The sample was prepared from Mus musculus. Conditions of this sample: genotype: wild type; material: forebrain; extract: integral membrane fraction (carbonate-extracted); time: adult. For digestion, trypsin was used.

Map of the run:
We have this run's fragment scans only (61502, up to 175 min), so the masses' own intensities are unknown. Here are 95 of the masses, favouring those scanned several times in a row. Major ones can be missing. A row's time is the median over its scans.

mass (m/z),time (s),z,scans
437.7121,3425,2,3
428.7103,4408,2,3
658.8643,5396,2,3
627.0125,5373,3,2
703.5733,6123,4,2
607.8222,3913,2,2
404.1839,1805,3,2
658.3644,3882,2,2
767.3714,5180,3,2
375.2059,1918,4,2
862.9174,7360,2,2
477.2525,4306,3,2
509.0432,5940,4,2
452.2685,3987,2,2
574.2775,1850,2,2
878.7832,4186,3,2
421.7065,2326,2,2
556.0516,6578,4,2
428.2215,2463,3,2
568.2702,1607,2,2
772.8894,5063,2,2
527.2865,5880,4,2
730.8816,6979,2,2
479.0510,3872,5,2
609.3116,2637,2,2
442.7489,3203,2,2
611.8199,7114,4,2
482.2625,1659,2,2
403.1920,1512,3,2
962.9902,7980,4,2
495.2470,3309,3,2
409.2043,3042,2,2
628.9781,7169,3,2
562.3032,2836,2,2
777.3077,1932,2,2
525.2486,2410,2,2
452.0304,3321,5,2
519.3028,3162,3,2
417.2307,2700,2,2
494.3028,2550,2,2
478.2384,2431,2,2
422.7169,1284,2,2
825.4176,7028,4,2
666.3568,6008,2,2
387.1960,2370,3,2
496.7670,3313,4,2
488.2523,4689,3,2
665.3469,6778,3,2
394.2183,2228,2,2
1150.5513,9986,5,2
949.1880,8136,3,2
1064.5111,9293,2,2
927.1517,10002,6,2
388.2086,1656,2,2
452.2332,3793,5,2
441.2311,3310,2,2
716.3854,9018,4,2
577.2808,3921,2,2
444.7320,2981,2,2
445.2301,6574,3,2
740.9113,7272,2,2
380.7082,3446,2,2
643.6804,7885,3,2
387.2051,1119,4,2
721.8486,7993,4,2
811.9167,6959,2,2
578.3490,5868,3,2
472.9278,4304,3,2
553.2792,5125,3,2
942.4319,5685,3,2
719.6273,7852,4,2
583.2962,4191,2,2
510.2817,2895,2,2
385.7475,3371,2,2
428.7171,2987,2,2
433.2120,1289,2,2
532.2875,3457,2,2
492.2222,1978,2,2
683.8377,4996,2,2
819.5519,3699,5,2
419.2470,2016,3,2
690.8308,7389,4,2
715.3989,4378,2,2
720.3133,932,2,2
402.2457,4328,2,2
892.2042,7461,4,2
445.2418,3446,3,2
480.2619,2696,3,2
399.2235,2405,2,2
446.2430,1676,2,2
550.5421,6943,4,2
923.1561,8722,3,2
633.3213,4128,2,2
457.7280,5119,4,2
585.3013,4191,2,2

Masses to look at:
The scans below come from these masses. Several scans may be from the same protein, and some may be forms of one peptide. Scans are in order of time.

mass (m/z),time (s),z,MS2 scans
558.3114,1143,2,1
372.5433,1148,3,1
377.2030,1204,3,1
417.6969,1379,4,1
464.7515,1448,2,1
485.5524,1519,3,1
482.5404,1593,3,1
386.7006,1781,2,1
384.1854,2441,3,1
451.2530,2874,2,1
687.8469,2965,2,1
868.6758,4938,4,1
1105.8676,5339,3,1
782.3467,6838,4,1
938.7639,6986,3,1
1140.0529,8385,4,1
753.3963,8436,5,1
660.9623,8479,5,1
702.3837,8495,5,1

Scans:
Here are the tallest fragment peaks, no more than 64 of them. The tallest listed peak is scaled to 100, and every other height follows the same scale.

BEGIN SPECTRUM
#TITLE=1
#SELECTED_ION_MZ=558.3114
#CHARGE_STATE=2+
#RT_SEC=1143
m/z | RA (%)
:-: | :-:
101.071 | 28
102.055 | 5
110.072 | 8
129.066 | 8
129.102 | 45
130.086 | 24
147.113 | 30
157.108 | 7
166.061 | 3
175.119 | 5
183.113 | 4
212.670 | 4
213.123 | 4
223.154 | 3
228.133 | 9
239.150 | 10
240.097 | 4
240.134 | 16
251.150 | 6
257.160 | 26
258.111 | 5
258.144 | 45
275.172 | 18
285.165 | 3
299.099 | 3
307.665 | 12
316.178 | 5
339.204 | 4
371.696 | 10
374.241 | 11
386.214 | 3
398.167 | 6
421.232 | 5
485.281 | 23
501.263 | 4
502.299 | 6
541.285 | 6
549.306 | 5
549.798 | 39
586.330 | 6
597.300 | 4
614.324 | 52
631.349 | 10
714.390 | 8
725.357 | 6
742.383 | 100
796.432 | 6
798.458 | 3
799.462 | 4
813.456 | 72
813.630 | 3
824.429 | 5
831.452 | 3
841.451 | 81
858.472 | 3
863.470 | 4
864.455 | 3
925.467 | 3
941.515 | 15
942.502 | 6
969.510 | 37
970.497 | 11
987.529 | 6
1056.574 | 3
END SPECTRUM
Ions assigned:
147.113: y1 +K
275.172: y2 +Q
374.241: y3 +V
502.299: y4 +Q
631.349: y5 +E
316.178: y5^2
831.452: y7 +TV
285.165: b2 +RQ
386.214: b3 +T
485.281: b4 +V
614.324: b5 +E
307.665: b5^2
742.383: b6 +Q
371.696: b6^2
841.451: b7 +V
421.232: b7^2
969.510: b8 +Q
129.102: y1-H2O
130.086: y1-NH3
257.160: y2-H2O
258.144: y2-NH3
813.456: y7-H2O
941.515: y8-H2O
942.502: y8-NH3
597.300: b5-NH3
725.357: b6-NH3
824.429: b7-NH3
586.330: a5
714.390: a6
549.306: precursor-H2O^2
549.798: precursor-NH3^2
228.133: QV internal
101.071: Imm-Q
102.055: Imm-E
Assignment: RQTVEQVQK
P(correct): 0.99

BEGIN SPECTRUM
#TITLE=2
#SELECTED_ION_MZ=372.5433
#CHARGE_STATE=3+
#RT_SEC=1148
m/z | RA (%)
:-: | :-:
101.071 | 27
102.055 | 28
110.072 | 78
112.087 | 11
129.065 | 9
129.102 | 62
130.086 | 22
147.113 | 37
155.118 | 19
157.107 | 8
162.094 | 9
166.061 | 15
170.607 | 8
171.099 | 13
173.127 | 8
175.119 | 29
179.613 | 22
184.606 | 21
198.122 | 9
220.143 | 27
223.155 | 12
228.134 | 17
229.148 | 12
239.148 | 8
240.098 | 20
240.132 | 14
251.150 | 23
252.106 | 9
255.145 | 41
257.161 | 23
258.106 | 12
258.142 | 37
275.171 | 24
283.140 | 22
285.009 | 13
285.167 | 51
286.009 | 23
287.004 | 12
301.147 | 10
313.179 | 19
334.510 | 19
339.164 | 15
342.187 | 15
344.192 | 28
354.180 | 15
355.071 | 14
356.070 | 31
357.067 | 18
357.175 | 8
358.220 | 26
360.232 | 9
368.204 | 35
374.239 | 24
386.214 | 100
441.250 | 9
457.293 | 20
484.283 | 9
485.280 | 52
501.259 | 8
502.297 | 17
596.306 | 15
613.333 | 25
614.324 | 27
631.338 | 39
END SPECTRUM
The same neutral mass as scan 1, at another charge and at about the same time. The peaks in common include scan 1's b3, b4, b5, y1, y2, y3, y4 and y5.
Ions assigned:
147.113: y1 +K
275.171: y2 +Q
374.239: y3 +V
502.297: y4 +Q
631.338: y5 +E
285.167: b2 +RQ
386.214: b3 +T
485.280: b4 +V
614.324: b5 +E
129.102: y1-H2O
130.086: y1-NH3
257.161: y2-H2O
258.142: y2-NH3
613.333: y5-H2O
368.204: b3-H2O
184.606: b3-H2O^2
358.220: a3
339.164: VEQ-H2O internal
357.175: VEQ internal
101.071: Imm-Q
102.055: Imm-E
112.087: Imm-R-NH3
Assignment: RQTVEQVQK
P(correct): 0.99

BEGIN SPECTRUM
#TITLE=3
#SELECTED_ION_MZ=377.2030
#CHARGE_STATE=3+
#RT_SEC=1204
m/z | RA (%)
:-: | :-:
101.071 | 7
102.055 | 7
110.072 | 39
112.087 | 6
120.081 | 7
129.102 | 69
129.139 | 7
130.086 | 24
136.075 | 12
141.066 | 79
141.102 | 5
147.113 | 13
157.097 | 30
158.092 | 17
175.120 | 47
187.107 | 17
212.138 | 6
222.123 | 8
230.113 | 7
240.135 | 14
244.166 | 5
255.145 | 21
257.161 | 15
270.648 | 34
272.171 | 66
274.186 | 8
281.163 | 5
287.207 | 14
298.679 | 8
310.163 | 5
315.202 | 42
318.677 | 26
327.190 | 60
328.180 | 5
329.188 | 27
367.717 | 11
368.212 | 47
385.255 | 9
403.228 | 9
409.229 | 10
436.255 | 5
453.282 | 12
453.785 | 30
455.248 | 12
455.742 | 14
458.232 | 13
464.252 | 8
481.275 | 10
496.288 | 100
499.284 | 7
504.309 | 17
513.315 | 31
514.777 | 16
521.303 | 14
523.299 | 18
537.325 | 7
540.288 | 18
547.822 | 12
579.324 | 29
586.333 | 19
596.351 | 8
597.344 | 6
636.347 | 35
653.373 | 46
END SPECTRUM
Ions assigned:
175.120: y1 +R
329.188: y3 +PG
458.232: y4 +E
586.333: y5 +K
464.252: y8^2 +QNV
514.777: y9^2 +T
158.092: y1-NH3
455.248: y8-H2O^2
455.742: y8-NH3^2
328.180: b6-NH3^2
101.071: Imm-Q
102.055: Imm-E
112.087: Imm-R-NH3
Assignment: TTQNVKEPGR
P(correct): 0.90

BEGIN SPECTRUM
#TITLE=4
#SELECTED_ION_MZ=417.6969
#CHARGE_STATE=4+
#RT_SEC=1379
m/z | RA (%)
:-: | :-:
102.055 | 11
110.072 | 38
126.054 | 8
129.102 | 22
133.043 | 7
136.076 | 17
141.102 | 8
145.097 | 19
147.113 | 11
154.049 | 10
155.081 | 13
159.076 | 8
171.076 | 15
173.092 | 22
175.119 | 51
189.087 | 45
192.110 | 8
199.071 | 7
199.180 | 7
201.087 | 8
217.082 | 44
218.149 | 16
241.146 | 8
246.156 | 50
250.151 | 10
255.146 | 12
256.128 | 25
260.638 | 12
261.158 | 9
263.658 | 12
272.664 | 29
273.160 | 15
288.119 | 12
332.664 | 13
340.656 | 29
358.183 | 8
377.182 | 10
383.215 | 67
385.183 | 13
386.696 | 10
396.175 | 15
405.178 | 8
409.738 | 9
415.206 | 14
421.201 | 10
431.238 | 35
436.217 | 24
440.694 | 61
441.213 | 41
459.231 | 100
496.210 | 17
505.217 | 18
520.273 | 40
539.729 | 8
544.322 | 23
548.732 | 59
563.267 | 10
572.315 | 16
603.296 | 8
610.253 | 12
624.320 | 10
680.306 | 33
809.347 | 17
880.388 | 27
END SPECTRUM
Ions assigned:
175.119: y1 +R
246.156: y2 +A
383.215: y3 +H
192.110: y3^2
520.273: y4 +H
260.638: y4^2
680.306: y5 +C[+57.0215]
340.656: y5^2
809.347: y6 +E
405.178: y6^2
880.388: y7 +A
440.694: y7^2
505.217: y8^2 +E
548.732: y9^2 +S
358.183: b4
459.231: b5 +T
572.315: b6 +I
396.175: y6-H2O^2
496.210: y8-H2O^2
539.729: y9-H2O^2
431.238: a5
544.322: a6
171.076: ST-H2O internal
173.092: EA-CO internal
189.087: ST internal
199.071: SE-H2O internal
201.087: EA internal
217.082: SE internal
288.119: SEA internal
102.055: Imm-E
110.072: Imm-H
133.043: Imm-C(cam)
Assignment: GRGSTISEAEC[+57.0215]HHAR
P(correct): 0.99

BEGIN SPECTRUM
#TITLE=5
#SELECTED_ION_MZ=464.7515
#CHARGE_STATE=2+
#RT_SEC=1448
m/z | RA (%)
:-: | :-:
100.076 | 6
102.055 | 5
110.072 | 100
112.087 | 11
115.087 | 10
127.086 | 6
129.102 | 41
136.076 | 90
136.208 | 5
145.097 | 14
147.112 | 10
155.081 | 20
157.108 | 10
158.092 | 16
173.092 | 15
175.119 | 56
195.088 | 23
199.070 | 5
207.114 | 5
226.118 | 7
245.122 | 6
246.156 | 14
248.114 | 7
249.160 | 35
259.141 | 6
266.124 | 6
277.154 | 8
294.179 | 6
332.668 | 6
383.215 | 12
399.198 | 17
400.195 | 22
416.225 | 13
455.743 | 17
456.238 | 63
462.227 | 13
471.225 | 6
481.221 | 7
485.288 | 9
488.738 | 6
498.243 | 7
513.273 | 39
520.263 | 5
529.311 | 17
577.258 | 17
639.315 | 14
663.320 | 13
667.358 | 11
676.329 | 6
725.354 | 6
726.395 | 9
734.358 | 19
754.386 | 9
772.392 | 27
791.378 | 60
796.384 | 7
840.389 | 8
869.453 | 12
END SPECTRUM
Ions assigned:
175.119: y1 +R
416.225: y4 +PGS
529.311: y5 +L
772.392: y8 +GGE
400.195: b4
513.273: b5 +L
667.358: b7 +PG
754.386: b8 +S
157.108: y1-H2O
158.092: y1-NH3
245.122: y2-NH3
399.198: y4-NH3
455.743: precursor-H2O^2
456.238: precursor-NH3^2
102.055: Imm-E
112.087: Imm-R-NH3
Assignment: RGGELPGSR
P(correct): 0.99

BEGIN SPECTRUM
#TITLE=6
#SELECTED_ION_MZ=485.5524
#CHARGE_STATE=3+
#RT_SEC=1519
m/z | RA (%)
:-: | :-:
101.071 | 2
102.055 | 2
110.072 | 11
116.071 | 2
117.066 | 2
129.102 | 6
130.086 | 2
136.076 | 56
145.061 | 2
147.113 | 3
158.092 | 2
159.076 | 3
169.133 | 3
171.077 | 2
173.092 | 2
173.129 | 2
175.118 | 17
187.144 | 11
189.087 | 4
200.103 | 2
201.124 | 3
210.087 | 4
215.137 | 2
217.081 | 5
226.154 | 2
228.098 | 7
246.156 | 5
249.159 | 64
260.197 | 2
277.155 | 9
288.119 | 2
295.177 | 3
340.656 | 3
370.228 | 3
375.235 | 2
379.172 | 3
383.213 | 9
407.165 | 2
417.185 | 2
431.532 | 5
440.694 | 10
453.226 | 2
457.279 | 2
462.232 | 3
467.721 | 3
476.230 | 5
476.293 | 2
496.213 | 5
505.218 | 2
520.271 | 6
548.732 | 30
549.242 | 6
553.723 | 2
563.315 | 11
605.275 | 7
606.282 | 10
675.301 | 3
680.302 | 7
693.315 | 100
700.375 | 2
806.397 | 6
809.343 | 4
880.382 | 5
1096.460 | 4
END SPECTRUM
Relative to scan 4, the neutral mass is about 213.12 Da lighter. The peaks in common include that scan's y4, y5, y5^2, y6, y7, y7^2, y8^2 and y9^2. Moved by the same mass: scan 4's b4 to 145.061 (b2 here).
Ions assigned:
175.118: y1 +R
246.156: y2 +A
383.213: y3 +H
520.271: y4 +H
680.302: y5 +C[+57.0215]
340.656: y5^2
809.343: y6 +E
880.382: y7 +A
440.694: y7^2
505.218: y8^2 +E
1096.460: y9 +S
548.732: y9^2
605.275: y10^2 +I
145.061: b2 +GS
158.092: y1-NH3
496.213: y8-H2O^2
228.098: b3-H2O
117.066: a2
288.119: SEA internal
102.055: Imm-E
110.072: Imm-H
Assignment: GSTISEAEC[+57.0215]HHAR
P(correct): 0.99

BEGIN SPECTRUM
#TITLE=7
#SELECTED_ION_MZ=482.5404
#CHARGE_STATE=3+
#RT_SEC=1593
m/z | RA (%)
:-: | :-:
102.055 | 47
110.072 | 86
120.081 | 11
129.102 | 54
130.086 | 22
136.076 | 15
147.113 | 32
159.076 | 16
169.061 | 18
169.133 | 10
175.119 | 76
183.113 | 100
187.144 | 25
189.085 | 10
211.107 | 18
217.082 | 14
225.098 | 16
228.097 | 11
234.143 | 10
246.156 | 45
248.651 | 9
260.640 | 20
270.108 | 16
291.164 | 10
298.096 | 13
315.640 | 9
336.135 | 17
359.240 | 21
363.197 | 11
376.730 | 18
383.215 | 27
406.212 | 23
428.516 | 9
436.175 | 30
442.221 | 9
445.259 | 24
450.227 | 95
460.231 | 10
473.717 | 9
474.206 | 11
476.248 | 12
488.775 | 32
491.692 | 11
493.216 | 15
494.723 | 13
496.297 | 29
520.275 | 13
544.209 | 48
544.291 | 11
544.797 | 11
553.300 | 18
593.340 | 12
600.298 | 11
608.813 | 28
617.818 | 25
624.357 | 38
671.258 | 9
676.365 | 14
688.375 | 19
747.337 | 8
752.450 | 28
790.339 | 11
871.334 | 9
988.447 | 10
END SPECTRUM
Against scan 6, the neutral mass is about 9.04 Da lighter. The peaks in common include scan 6's y1, y2, y3 and y4. Moved by the same mass, divided by the ion's charge: scan 6's y5 to 671.258, y5^2 to 336.135, y7 to 871.334, y7^2 to 436.175, y9^2 to 544.209.
Ions assigned:
175.119: y1 +R
246.156: y2 +A
383.215: y3 +H
520.275: y4 +H
260.640: y4^2
671.258: y5 +C[+47.9847]
336.135: y5^2
871.334: y7 +AE
436.175: y7^2
544.209: y9^2 +SE
491.692: y8-H2O^2
228.097: b3-H2O
102.055: Imm-E
110.072: Imm-H
Assignment: GSTISEAEC[+47.9847]HHAR
P(correct): 0.90

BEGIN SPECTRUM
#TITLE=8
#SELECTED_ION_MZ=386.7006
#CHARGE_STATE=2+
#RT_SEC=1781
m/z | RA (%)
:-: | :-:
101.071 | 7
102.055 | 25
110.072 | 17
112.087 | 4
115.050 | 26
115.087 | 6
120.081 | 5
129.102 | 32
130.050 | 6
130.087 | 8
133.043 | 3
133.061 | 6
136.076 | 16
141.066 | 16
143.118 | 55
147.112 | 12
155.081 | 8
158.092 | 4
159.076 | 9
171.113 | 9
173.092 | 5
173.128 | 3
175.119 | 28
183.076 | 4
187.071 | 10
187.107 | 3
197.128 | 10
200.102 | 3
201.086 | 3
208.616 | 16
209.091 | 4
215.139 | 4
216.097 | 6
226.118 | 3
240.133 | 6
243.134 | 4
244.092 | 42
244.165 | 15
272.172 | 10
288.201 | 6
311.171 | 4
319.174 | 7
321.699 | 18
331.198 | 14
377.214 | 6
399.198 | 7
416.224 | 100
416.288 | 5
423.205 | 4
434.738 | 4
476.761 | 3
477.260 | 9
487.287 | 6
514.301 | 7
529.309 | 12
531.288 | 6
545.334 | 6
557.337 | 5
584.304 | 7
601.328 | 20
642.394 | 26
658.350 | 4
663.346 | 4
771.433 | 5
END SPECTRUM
Compared with scan 5, the neutral mass is about 156.10 Da lighter. The peaks in common include scan 5's y1, y4 and y5. Moved by the same mass: scan 5's b4 to 244.092 (b3 here).
Ions assigned:
175.119: y1 +R
319.174: y3 +GS
416.224: y4 +P
208.616: y4^2
529.309: y5 +L
658.350: y6 +E
115.050: b2 +GG
244.092: b3 +E
158.092: y1-NH3
399.198: y4-NH3
200.102: y4-NH3^2
216.097: a3
102.055: Imm-E
112.087: Imm-R-NH3
Assignment: GGELPGSR
P(correct): 0.98

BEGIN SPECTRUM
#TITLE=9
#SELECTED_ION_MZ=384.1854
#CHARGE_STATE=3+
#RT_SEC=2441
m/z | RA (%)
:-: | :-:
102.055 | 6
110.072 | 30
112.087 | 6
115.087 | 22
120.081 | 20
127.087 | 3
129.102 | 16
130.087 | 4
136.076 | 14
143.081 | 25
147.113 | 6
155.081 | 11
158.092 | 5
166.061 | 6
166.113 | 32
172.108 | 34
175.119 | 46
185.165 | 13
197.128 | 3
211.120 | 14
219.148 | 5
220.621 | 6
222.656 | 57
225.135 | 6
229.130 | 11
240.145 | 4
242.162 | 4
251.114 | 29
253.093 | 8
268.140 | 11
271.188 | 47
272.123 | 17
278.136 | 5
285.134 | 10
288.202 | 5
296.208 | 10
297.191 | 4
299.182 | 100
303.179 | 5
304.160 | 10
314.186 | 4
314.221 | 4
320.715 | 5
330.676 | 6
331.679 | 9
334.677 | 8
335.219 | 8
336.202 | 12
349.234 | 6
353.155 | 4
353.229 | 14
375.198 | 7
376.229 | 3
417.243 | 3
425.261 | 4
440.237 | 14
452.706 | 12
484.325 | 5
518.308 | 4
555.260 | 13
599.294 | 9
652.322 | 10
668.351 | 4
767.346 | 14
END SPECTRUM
Ions assigned:
175.119: y1 +R
166.113: y2^2 +R
222.656: y3^2 +L
652.322: y5 +GC[+47.9847]
767.346: y6 +D
452.706: y7^2 +H
158.092: y1-NH3
219.148: a2
110.072: Imm-H
112.087: Imm-R-NH3
120.081: Imm-F
Assignment: VFHDGC[+47.9847]LRR
P(correct): 0.85

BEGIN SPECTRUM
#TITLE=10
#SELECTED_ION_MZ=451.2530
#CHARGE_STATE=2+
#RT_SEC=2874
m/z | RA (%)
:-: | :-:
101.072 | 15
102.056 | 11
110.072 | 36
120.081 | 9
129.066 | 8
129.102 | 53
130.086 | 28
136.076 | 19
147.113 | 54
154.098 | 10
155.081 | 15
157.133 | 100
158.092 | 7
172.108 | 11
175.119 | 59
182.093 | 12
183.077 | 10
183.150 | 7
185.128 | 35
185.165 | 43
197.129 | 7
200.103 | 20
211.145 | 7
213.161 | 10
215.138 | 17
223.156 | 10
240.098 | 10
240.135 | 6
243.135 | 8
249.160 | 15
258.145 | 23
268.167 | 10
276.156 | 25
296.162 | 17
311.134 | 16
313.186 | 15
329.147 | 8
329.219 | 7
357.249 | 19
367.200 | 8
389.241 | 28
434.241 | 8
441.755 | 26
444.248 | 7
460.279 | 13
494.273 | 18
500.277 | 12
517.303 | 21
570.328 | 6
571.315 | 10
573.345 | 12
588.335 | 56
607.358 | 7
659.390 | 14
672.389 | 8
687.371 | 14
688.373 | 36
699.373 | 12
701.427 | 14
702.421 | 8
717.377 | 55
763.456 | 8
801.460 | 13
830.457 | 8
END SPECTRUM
Ions assigned:
147.113: y1 +K
276.156: y2 +E
389.241: y3 +L
460.279: y4 +A
588.335: y5 +Q
717.377: y6 +E
830.457: y7 +L
185.128: b2 +AL
129.102: y1-H2O
130.086: y1-NH3
258.145: y2-H2O
570.328: y5-H2O
699.373: y6-H2O
296.162: b3-H2O
157.133: a2
311.134: EQA-H2O internal
313.186: QAL internal
329.147: EQA internal
101.072: Imm-Q
102.056: Imm-E
Assignment: ALEQALEK
P(correct): 0.99

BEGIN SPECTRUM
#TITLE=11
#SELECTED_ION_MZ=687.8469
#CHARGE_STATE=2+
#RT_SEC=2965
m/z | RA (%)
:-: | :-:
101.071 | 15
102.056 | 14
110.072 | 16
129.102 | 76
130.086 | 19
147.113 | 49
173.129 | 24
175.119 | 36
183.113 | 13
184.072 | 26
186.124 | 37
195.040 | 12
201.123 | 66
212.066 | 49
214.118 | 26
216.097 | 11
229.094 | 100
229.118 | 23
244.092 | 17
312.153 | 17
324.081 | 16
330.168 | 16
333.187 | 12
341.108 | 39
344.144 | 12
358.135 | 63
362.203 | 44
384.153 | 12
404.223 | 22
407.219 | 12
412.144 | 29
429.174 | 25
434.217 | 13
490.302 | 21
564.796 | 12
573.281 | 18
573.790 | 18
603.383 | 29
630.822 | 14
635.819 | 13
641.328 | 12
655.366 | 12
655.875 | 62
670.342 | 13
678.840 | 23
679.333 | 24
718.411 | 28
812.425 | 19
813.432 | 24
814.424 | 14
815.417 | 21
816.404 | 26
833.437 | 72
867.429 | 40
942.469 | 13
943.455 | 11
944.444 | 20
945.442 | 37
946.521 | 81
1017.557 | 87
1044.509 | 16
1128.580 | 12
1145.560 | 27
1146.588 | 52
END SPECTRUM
Ions assigned:
147.113: y1 +K
362.203: y3 +SQ
490.302: y4 +K
603.383: y5 +L
718.411: y6 +D
833.437: y7 +D
946.521: y8 +L
1017.557: y9 +A
1146.588: y10 +E
630.822: y11^2 +N
229.094: b2 +NN
358.135: b3 +E
429.174: b4 +A
129.102: y1-H2O
130.086: y1-NH3
815.417: y7-H2O
816.404: y7-NH3
1128.580: y10-H2O
564.796: y10-H2O^2
212.066: b2-NH3
341.108: b3-NH3
412.144: b4-NH3
678.840: precursor-H2O^2
679.333: precursor-NH3^2
201.123: LD-CO internal
216.097: SQ internal
229.118: LD internal
244.092: NE internal
344.144: LDD internal
101.071: Imm-Q
102.056: Imm-E
Assignment: NNEALDDLKSQK
P(correct): 0.99

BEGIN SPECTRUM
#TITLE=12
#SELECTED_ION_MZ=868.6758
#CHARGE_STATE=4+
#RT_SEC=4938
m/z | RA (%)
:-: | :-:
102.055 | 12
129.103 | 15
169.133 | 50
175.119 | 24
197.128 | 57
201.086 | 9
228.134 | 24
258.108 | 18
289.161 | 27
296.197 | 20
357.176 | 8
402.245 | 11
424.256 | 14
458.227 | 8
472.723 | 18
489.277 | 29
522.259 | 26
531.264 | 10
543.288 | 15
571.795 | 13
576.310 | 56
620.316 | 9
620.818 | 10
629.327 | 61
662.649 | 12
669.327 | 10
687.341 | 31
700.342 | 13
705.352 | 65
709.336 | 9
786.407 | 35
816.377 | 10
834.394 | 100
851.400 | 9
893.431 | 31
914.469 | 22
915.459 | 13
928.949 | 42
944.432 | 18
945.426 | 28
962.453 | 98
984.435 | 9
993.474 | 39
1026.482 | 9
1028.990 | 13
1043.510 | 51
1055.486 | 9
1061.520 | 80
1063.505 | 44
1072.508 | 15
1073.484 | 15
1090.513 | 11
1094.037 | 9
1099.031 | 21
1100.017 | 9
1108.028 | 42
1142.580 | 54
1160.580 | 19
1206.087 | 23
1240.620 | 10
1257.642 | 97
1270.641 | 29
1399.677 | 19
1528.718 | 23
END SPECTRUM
Ions assigned:
175.119: y1 +R
289.161: y2 +N
402.245: y3 +I
489.277: y4 +S
576.310: y5 +S
705.352: y6 +E
834.394: y7 +E
962.453: y8 +Q
1061.520: y9 +V
531.264: y9^2
1160.580: y10 +V
1257.642: y11 +P
629.327: y11^2
543.288: b5
687.341: b7 +GS
786.407: b8 +V
914.469: b9 +Q
1043.510: b10 +E
522.259: b10^2
1142.580: b11 +V
571.795: b11^2
1270.641: b12 +Q
1399.677: b13 +E
700.342: b13^2
1528.718: b14 +E
893.431: b16^2 +KE
928.949: b17^2 +A
993.474: b18^2 +E
662.649: b18^3
1028.990: b19^2 +A
1072.508: b20^2 +S
1108.028: b21^2 +A
1206.087: b23^2 +PV
816.377: y7-H2O
945.426: y8-NH3
472.723: y8-H2O^2
1240.620: y11-NH3
620.316: y11-H2O^2
669.327: b7-H2O
1026.482: b10-NH3
1063.505: b20-H2O^2
1099.031: b21-H2O^2
169.133: PV-CO internal
197.128: PV internal
201.086: EA internal
228.134: VQ internal
258.108: QE internal
296.197: PVV internal
357.176: VQE internal
424.256: PVVQ internal
458.227: EKEA internal
102.055: Imm-E
620.818: y11-H2O^2 iso1
Assignment: RGTVEGSVQEVQEEKEAEASAPVVQEESSINR
P(correct): 0.99

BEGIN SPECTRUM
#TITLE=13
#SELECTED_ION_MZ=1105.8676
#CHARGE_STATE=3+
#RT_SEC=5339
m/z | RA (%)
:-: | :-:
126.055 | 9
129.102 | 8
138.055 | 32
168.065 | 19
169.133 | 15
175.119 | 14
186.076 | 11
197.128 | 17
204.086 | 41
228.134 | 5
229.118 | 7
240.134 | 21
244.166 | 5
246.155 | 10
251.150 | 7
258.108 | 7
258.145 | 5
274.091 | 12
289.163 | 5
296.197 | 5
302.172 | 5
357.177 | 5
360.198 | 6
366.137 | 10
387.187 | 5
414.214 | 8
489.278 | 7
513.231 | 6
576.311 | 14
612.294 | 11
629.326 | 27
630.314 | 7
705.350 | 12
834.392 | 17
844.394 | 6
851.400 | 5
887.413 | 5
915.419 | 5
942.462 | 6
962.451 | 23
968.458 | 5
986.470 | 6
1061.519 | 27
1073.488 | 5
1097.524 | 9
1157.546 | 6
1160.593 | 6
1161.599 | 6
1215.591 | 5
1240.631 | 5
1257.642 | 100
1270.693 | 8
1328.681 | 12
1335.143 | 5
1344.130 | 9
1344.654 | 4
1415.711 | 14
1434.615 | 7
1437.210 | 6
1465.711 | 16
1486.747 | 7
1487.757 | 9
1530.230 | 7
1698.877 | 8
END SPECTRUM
Compared with scan 12, the neutral mass is about 156.09 Da lighter. Recurring here: that scan's y5, y6, y7, y8, y9, y10, y11 and y11^2. Shifted by that mass, divided by the ion's charge: scan 12's b5 to 387.187 (b4 here), b8 to 630.314 (b7 here), b10 to 887.413 (b9 here), b11 to 986.470 (b10 here), b18^2 to 915.419 (b17^2 here).
Ions assigned:
175.119: y1 +R
289.163: y2 +N
489.278: y4 +SI
576.311: y5 +S
705.350: y6 +E
834.392: y7 +E
962.451: y8 +Q
1061.519: y9 +V
1160.593: y10 +V
1257.642: y11 +P
629.326: y11^2
1328.681: y12 +A
1415.711: y13 +S
1486.747: y14 +A
258.145: b3 +GTV
387.187: b4 +E
630.314: b7 +GSV
887.413: b9 +QE
986.470: b10 +V
915.419: b17^2
1240.631: y11-NH3
1335.143: y24-NH3^2
240.134: b3-H2O
513.231: b6-H2O
612.294: b7-H2O
968.458: b10-H2O
1097.524: b11-NH3
169.133: PV-CO internal
197.128: PV internal
228.134: VQ internal
229.118: VE internal
258.108: QE internal
296.197: PVV internal
357.177: VQE internal
1161.599: y10 iso1
1487.757: y14 iso1
Assignment: GTVEGSVQEVQEEKEAEASAPVVQEESSINR
P(correct): 0.99

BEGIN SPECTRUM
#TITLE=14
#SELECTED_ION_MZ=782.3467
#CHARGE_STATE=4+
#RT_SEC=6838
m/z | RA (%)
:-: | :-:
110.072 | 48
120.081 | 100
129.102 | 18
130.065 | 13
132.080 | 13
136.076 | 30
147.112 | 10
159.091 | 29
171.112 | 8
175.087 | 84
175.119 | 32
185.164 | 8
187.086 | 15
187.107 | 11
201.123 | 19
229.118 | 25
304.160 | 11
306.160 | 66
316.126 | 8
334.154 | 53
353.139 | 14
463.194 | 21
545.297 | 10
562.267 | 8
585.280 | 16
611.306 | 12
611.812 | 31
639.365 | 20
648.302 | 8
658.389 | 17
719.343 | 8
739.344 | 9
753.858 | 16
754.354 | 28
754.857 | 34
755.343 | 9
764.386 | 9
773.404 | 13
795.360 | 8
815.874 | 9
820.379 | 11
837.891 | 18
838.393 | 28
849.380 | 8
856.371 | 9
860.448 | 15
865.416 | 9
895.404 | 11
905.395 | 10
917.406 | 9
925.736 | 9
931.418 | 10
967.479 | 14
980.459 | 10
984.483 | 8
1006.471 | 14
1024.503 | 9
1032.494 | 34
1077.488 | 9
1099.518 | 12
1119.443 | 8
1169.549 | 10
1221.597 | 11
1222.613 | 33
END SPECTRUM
Ions assigned: nothing assigned
Assignment: none found

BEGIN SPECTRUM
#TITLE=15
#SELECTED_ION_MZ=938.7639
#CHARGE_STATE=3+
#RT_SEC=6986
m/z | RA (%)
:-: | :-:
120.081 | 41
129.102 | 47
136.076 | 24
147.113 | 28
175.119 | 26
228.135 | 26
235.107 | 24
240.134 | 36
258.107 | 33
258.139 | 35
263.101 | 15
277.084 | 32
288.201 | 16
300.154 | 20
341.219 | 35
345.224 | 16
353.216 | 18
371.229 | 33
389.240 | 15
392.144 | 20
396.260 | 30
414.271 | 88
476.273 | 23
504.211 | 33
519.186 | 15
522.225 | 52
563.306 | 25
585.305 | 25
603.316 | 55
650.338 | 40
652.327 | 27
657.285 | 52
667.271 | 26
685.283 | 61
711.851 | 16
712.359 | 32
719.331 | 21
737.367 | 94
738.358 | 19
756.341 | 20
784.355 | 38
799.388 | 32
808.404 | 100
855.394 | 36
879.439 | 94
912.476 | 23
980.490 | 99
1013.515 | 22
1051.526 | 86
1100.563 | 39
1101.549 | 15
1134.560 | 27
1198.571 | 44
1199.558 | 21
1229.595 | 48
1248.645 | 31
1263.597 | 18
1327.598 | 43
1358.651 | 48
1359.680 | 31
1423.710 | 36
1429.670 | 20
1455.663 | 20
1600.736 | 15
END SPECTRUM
Ions assigned: nothing assigned
Assignment: no reliable match
Part of the spectrum fits: M[+15.9949]EGNAEESTLFC[+57.0215]FAVR/2 at m/z 938.91, with y1 175.119, b2 277.084, y3 345.224, b5 519.186, y5 652.327, y6 799.388, y7 912.476, y9 1100.563, y10 1229.595, y12 1429.670, y14 1600.736

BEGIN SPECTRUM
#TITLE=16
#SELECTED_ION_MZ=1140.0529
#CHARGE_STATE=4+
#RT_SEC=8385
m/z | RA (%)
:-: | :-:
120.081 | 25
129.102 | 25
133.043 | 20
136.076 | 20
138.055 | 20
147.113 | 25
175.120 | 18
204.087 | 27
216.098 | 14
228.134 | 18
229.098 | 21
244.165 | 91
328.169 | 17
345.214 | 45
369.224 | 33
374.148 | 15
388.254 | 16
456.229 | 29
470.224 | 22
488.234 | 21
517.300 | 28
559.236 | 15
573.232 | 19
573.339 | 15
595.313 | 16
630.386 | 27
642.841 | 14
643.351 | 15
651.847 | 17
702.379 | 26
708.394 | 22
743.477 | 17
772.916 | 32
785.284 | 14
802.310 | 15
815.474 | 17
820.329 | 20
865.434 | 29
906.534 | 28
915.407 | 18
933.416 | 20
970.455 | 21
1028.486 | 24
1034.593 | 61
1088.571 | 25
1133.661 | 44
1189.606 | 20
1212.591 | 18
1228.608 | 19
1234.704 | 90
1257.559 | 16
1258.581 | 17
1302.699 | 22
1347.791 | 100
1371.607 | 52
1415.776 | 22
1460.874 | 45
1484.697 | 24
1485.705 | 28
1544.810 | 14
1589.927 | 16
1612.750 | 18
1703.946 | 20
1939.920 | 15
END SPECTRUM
Ions assigned:
147.113: y1 +K
244.165: y2 +P
345.214: y3 +T
702.379: y6 +EDL
865.434: y7 +Y
1028.486: y8 +Y
1257.559: y10 +DN
1371.607: y11 +N
1484.697: y12 +I
1612.750: y13 +Q
1939.920: y16 +PMV
970.455: y16^2
488.234: b5
1088.571: b10
1189.606: b11 +T
595.313: b11^2
1302.699: b12 +L
651.847: b12^2
1415.776: b13 +I
708.394: b13^2
1544.810: b14 +E
772.916: b14^2
470.224: b5-H2O
642.841: b12-H2O^2
129.102: a2
228.134: VQ internal
328.169: PMV internal
374.148: C[+57.0215]VN internal
456.229: PMVQ internal
120.081: Imm-F
133.043: Imm-C(cam)
136.076: Imm-Y
1485.705: y12 iso1
Assignment: VGETTPDKLFTLIEVEC[+57.0215]LGAC[+57.0215]VNAPMVQINDNYYEDLTPK
P(correct): 0.90

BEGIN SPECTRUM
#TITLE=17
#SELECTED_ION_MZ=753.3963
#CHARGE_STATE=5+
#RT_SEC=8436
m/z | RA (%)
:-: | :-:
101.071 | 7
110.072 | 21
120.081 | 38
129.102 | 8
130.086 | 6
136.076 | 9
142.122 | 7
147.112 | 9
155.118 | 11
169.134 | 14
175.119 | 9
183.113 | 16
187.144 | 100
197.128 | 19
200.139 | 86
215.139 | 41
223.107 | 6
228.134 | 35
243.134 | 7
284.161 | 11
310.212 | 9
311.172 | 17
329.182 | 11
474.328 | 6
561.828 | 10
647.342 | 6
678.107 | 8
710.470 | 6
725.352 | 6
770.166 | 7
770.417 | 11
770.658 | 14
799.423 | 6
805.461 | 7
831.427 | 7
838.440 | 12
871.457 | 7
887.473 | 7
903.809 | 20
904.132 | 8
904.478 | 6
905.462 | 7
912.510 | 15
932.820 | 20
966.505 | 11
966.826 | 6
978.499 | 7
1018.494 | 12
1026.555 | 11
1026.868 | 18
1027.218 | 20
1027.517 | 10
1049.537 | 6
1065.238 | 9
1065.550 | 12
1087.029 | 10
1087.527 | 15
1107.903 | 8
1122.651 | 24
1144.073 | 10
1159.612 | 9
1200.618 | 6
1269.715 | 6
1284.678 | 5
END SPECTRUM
Ions assigned:
147.112: y1 +K
474.328: y4 +LTL
912.510: y8
1122.651: y10 +PI
561.828: y10^2
1269.715: y11 +F
887.473: y15^2
1159.612: y21^2
1284.678: y23^2 +HL
1026.555: y28^3
1107.903: y30^3 +ED
228.134: b2 +NL
329.182: b3 +T
1018.494: b28^3
129.102: y1-H2O
130.086: y1-NH3
311.172: b3-H2O
200.139: a2
110.072: Imm-H
120.081: Imm-F
136.076: Imm-Y
Assignment: NLTIEDPVEALHLGTLMAAHGYFFPISDHVLTLK
P(correct): 0.90

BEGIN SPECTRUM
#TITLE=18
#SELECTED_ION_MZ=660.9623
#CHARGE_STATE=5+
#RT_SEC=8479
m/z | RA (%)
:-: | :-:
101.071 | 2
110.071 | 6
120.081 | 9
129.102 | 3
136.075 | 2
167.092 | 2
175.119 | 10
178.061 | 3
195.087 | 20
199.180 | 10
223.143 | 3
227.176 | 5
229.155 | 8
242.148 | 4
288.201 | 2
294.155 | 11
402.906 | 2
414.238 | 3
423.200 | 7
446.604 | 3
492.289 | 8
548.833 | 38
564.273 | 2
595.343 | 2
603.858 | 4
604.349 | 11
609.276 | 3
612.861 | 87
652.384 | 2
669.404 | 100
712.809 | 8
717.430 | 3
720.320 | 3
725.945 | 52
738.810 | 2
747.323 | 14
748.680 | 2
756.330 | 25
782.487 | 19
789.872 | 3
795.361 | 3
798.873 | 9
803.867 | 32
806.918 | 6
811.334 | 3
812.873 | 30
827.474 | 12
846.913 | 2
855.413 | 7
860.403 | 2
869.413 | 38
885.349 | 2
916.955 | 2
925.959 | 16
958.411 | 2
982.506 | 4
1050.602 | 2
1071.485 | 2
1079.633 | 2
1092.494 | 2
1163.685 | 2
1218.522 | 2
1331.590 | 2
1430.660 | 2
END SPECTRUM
Ions assigned:
175.119: y1 +R
288.201: y2 +L
827.474: y7
414.238: y7^2
492.289: y8^2 +R
548.833: y9^2 +L
612.861: y10^2 +Q
669.404: y11^2 +L
446.604: y11^3
725.945: y12^2 +L
782.487: y13^2 +L
195.087: b2 +GH
294.155: b3 +V
423.200: b4 +E
609.276: b5 +W
811.334: b7 +SD
958.411: b8 +F
1071.485: b9 +L
712.809: b12^2 +SHE
756.330: b13^2 +S
812.873: b14^2 +L
869.413: b15^2 +L
925.959: b16^2 +L
982.506: b17^2 +L
1079.633: y9-NH3
603.858: y10-H2O^2
604.349: y10-NH3^2
717.430: y12-NH3^2
1163.685: y20-NH3^2
747.323: b13-H2O^2
803.867: b14-H2O^2
860.403: b15-H2O^2
916.955: b16-H2O^2
167.092: a2
199.180: LL-CO internal
227.176: LL internal
242.148: LQ internal
101.071: Imm-Q
110.071: Imm-H
120.081: Imm-F
Assignment: GHVEWSDFLSHESLLLLLQLRPQNSLLR
P(correct): 0.99

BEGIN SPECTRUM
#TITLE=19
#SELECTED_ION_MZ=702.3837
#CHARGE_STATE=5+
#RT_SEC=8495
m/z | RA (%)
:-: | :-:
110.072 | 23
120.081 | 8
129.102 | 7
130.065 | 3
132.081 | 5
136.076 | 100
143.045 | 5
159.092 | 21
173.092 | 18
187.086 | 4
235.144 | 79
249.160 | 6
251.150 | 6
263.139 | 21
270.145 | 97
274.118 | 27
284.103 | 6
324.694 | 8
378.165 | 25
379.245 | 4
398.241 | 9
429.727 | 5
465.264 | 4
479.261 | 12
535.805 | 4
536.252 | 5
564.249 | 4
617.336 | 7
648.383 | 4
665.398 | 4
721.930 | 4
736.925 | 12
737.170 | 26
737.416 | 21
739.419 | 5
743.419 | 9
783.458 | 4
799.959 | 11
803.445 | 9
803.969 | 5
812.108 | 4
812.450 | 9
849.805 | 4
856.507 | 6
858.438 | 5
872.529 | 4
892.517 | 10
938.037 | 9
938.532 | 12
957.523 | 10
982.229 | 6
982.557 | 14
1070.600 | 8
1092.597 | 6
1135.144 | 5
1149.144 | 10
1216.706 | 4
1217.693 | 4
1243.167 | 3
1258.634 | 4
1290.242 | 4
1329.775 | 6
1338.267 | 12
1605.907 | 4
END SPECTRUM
Ions assigned:
173.092: y2 +PG
270.145: y3 +P
398.241: y4 +K
648.383: y6 +HL
324.694: y6^2
743.419: y15^2
799.959: y16^2 +L
856.507: y17^2 +I
938.037: y18^2 +Y
982.229: y27^3
263.139: b2 +YV
378.165: b3 +D
564.249: b4 +W
235.144: a2
536.252: a4
251.150: IH internal
379.245: HLK internal
110.072: Imm-H
120.081: Imm-F
136.076: Imm-Y
159.092: Imm-W
938.532: y18^2 iso1
982.557: y27^3 iso1
Assignment: YVDWPTFLRENVIYILAARPNSGAIHLKPPG
P(correct): 0.90

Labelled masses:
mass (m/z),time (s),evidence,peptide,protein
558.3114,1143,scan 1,RQTVEQVQK,Phf24
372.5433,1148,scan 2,RQTVEQVQK,Phf24
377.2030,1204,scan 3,TTQNVKEPGR,Rgs7
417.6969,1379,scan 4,GRGSTISEAEC[+57.0215]HHAR,Phf24
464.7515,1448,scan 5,RGGELPGSR,Phf24
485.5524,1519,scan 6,GSTISEAEC[+57.0215]HHAR,Phf24
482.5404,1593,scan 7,GSTISEAEC[+47.9847]HHAR,Phf24
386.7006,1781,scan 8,GGELPGSR,Phf24
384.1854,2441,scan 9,VFHDGC[+47.9847]LRR,Phf24
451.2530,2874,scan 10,ALEQALEK,Anpep
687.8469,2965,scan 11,NNEALDDLKSQK,Lnpk
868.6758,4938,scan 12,RGTVEGSVQEVQEEKEAEASAPVVQEESSINR,Phf24
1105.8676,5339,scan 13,GTVEGSVQEVQEEKEAEASAPVVQEESSINR,Phf24
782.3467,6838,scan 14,unknown,-
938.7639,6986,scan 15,unknown,-
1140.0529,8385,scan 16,VGETTPDKLFTLIEVEC[+57.0215]LGAC[+57.0215]VNAPMVQINDNYYEDLTPK,Ndufv2
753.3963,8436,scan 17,NLTIEDPVEALHLGTLMAAHGYFFPISDHVLTLK,Rgs7
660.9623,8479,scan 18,GHVEWSDFLSHESLLLLLQLRPQNSLLR,Phf24
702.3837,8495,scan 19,YVDWPTFLRENVIYILAARPNSGAIHLKPPG,Phf24

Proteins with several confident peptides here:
- Scans 1, 2, 4, 5, 6, 7, 8, 9, 12, 13, 18 and 19: 10 peptides of PHD finger protein 24 (Phf24, Q80TL4). These scans cover residues 8-16, 36-76, 153-161, 261-288, 306-320 and 370-400 of its 400 residues.
- Scans 3 and 17: 2 peptides of Regulator of G-protein signaling 7 (Rgs7, O54829). These scans cover residues 69-102 and 407-416 of its 469 residues.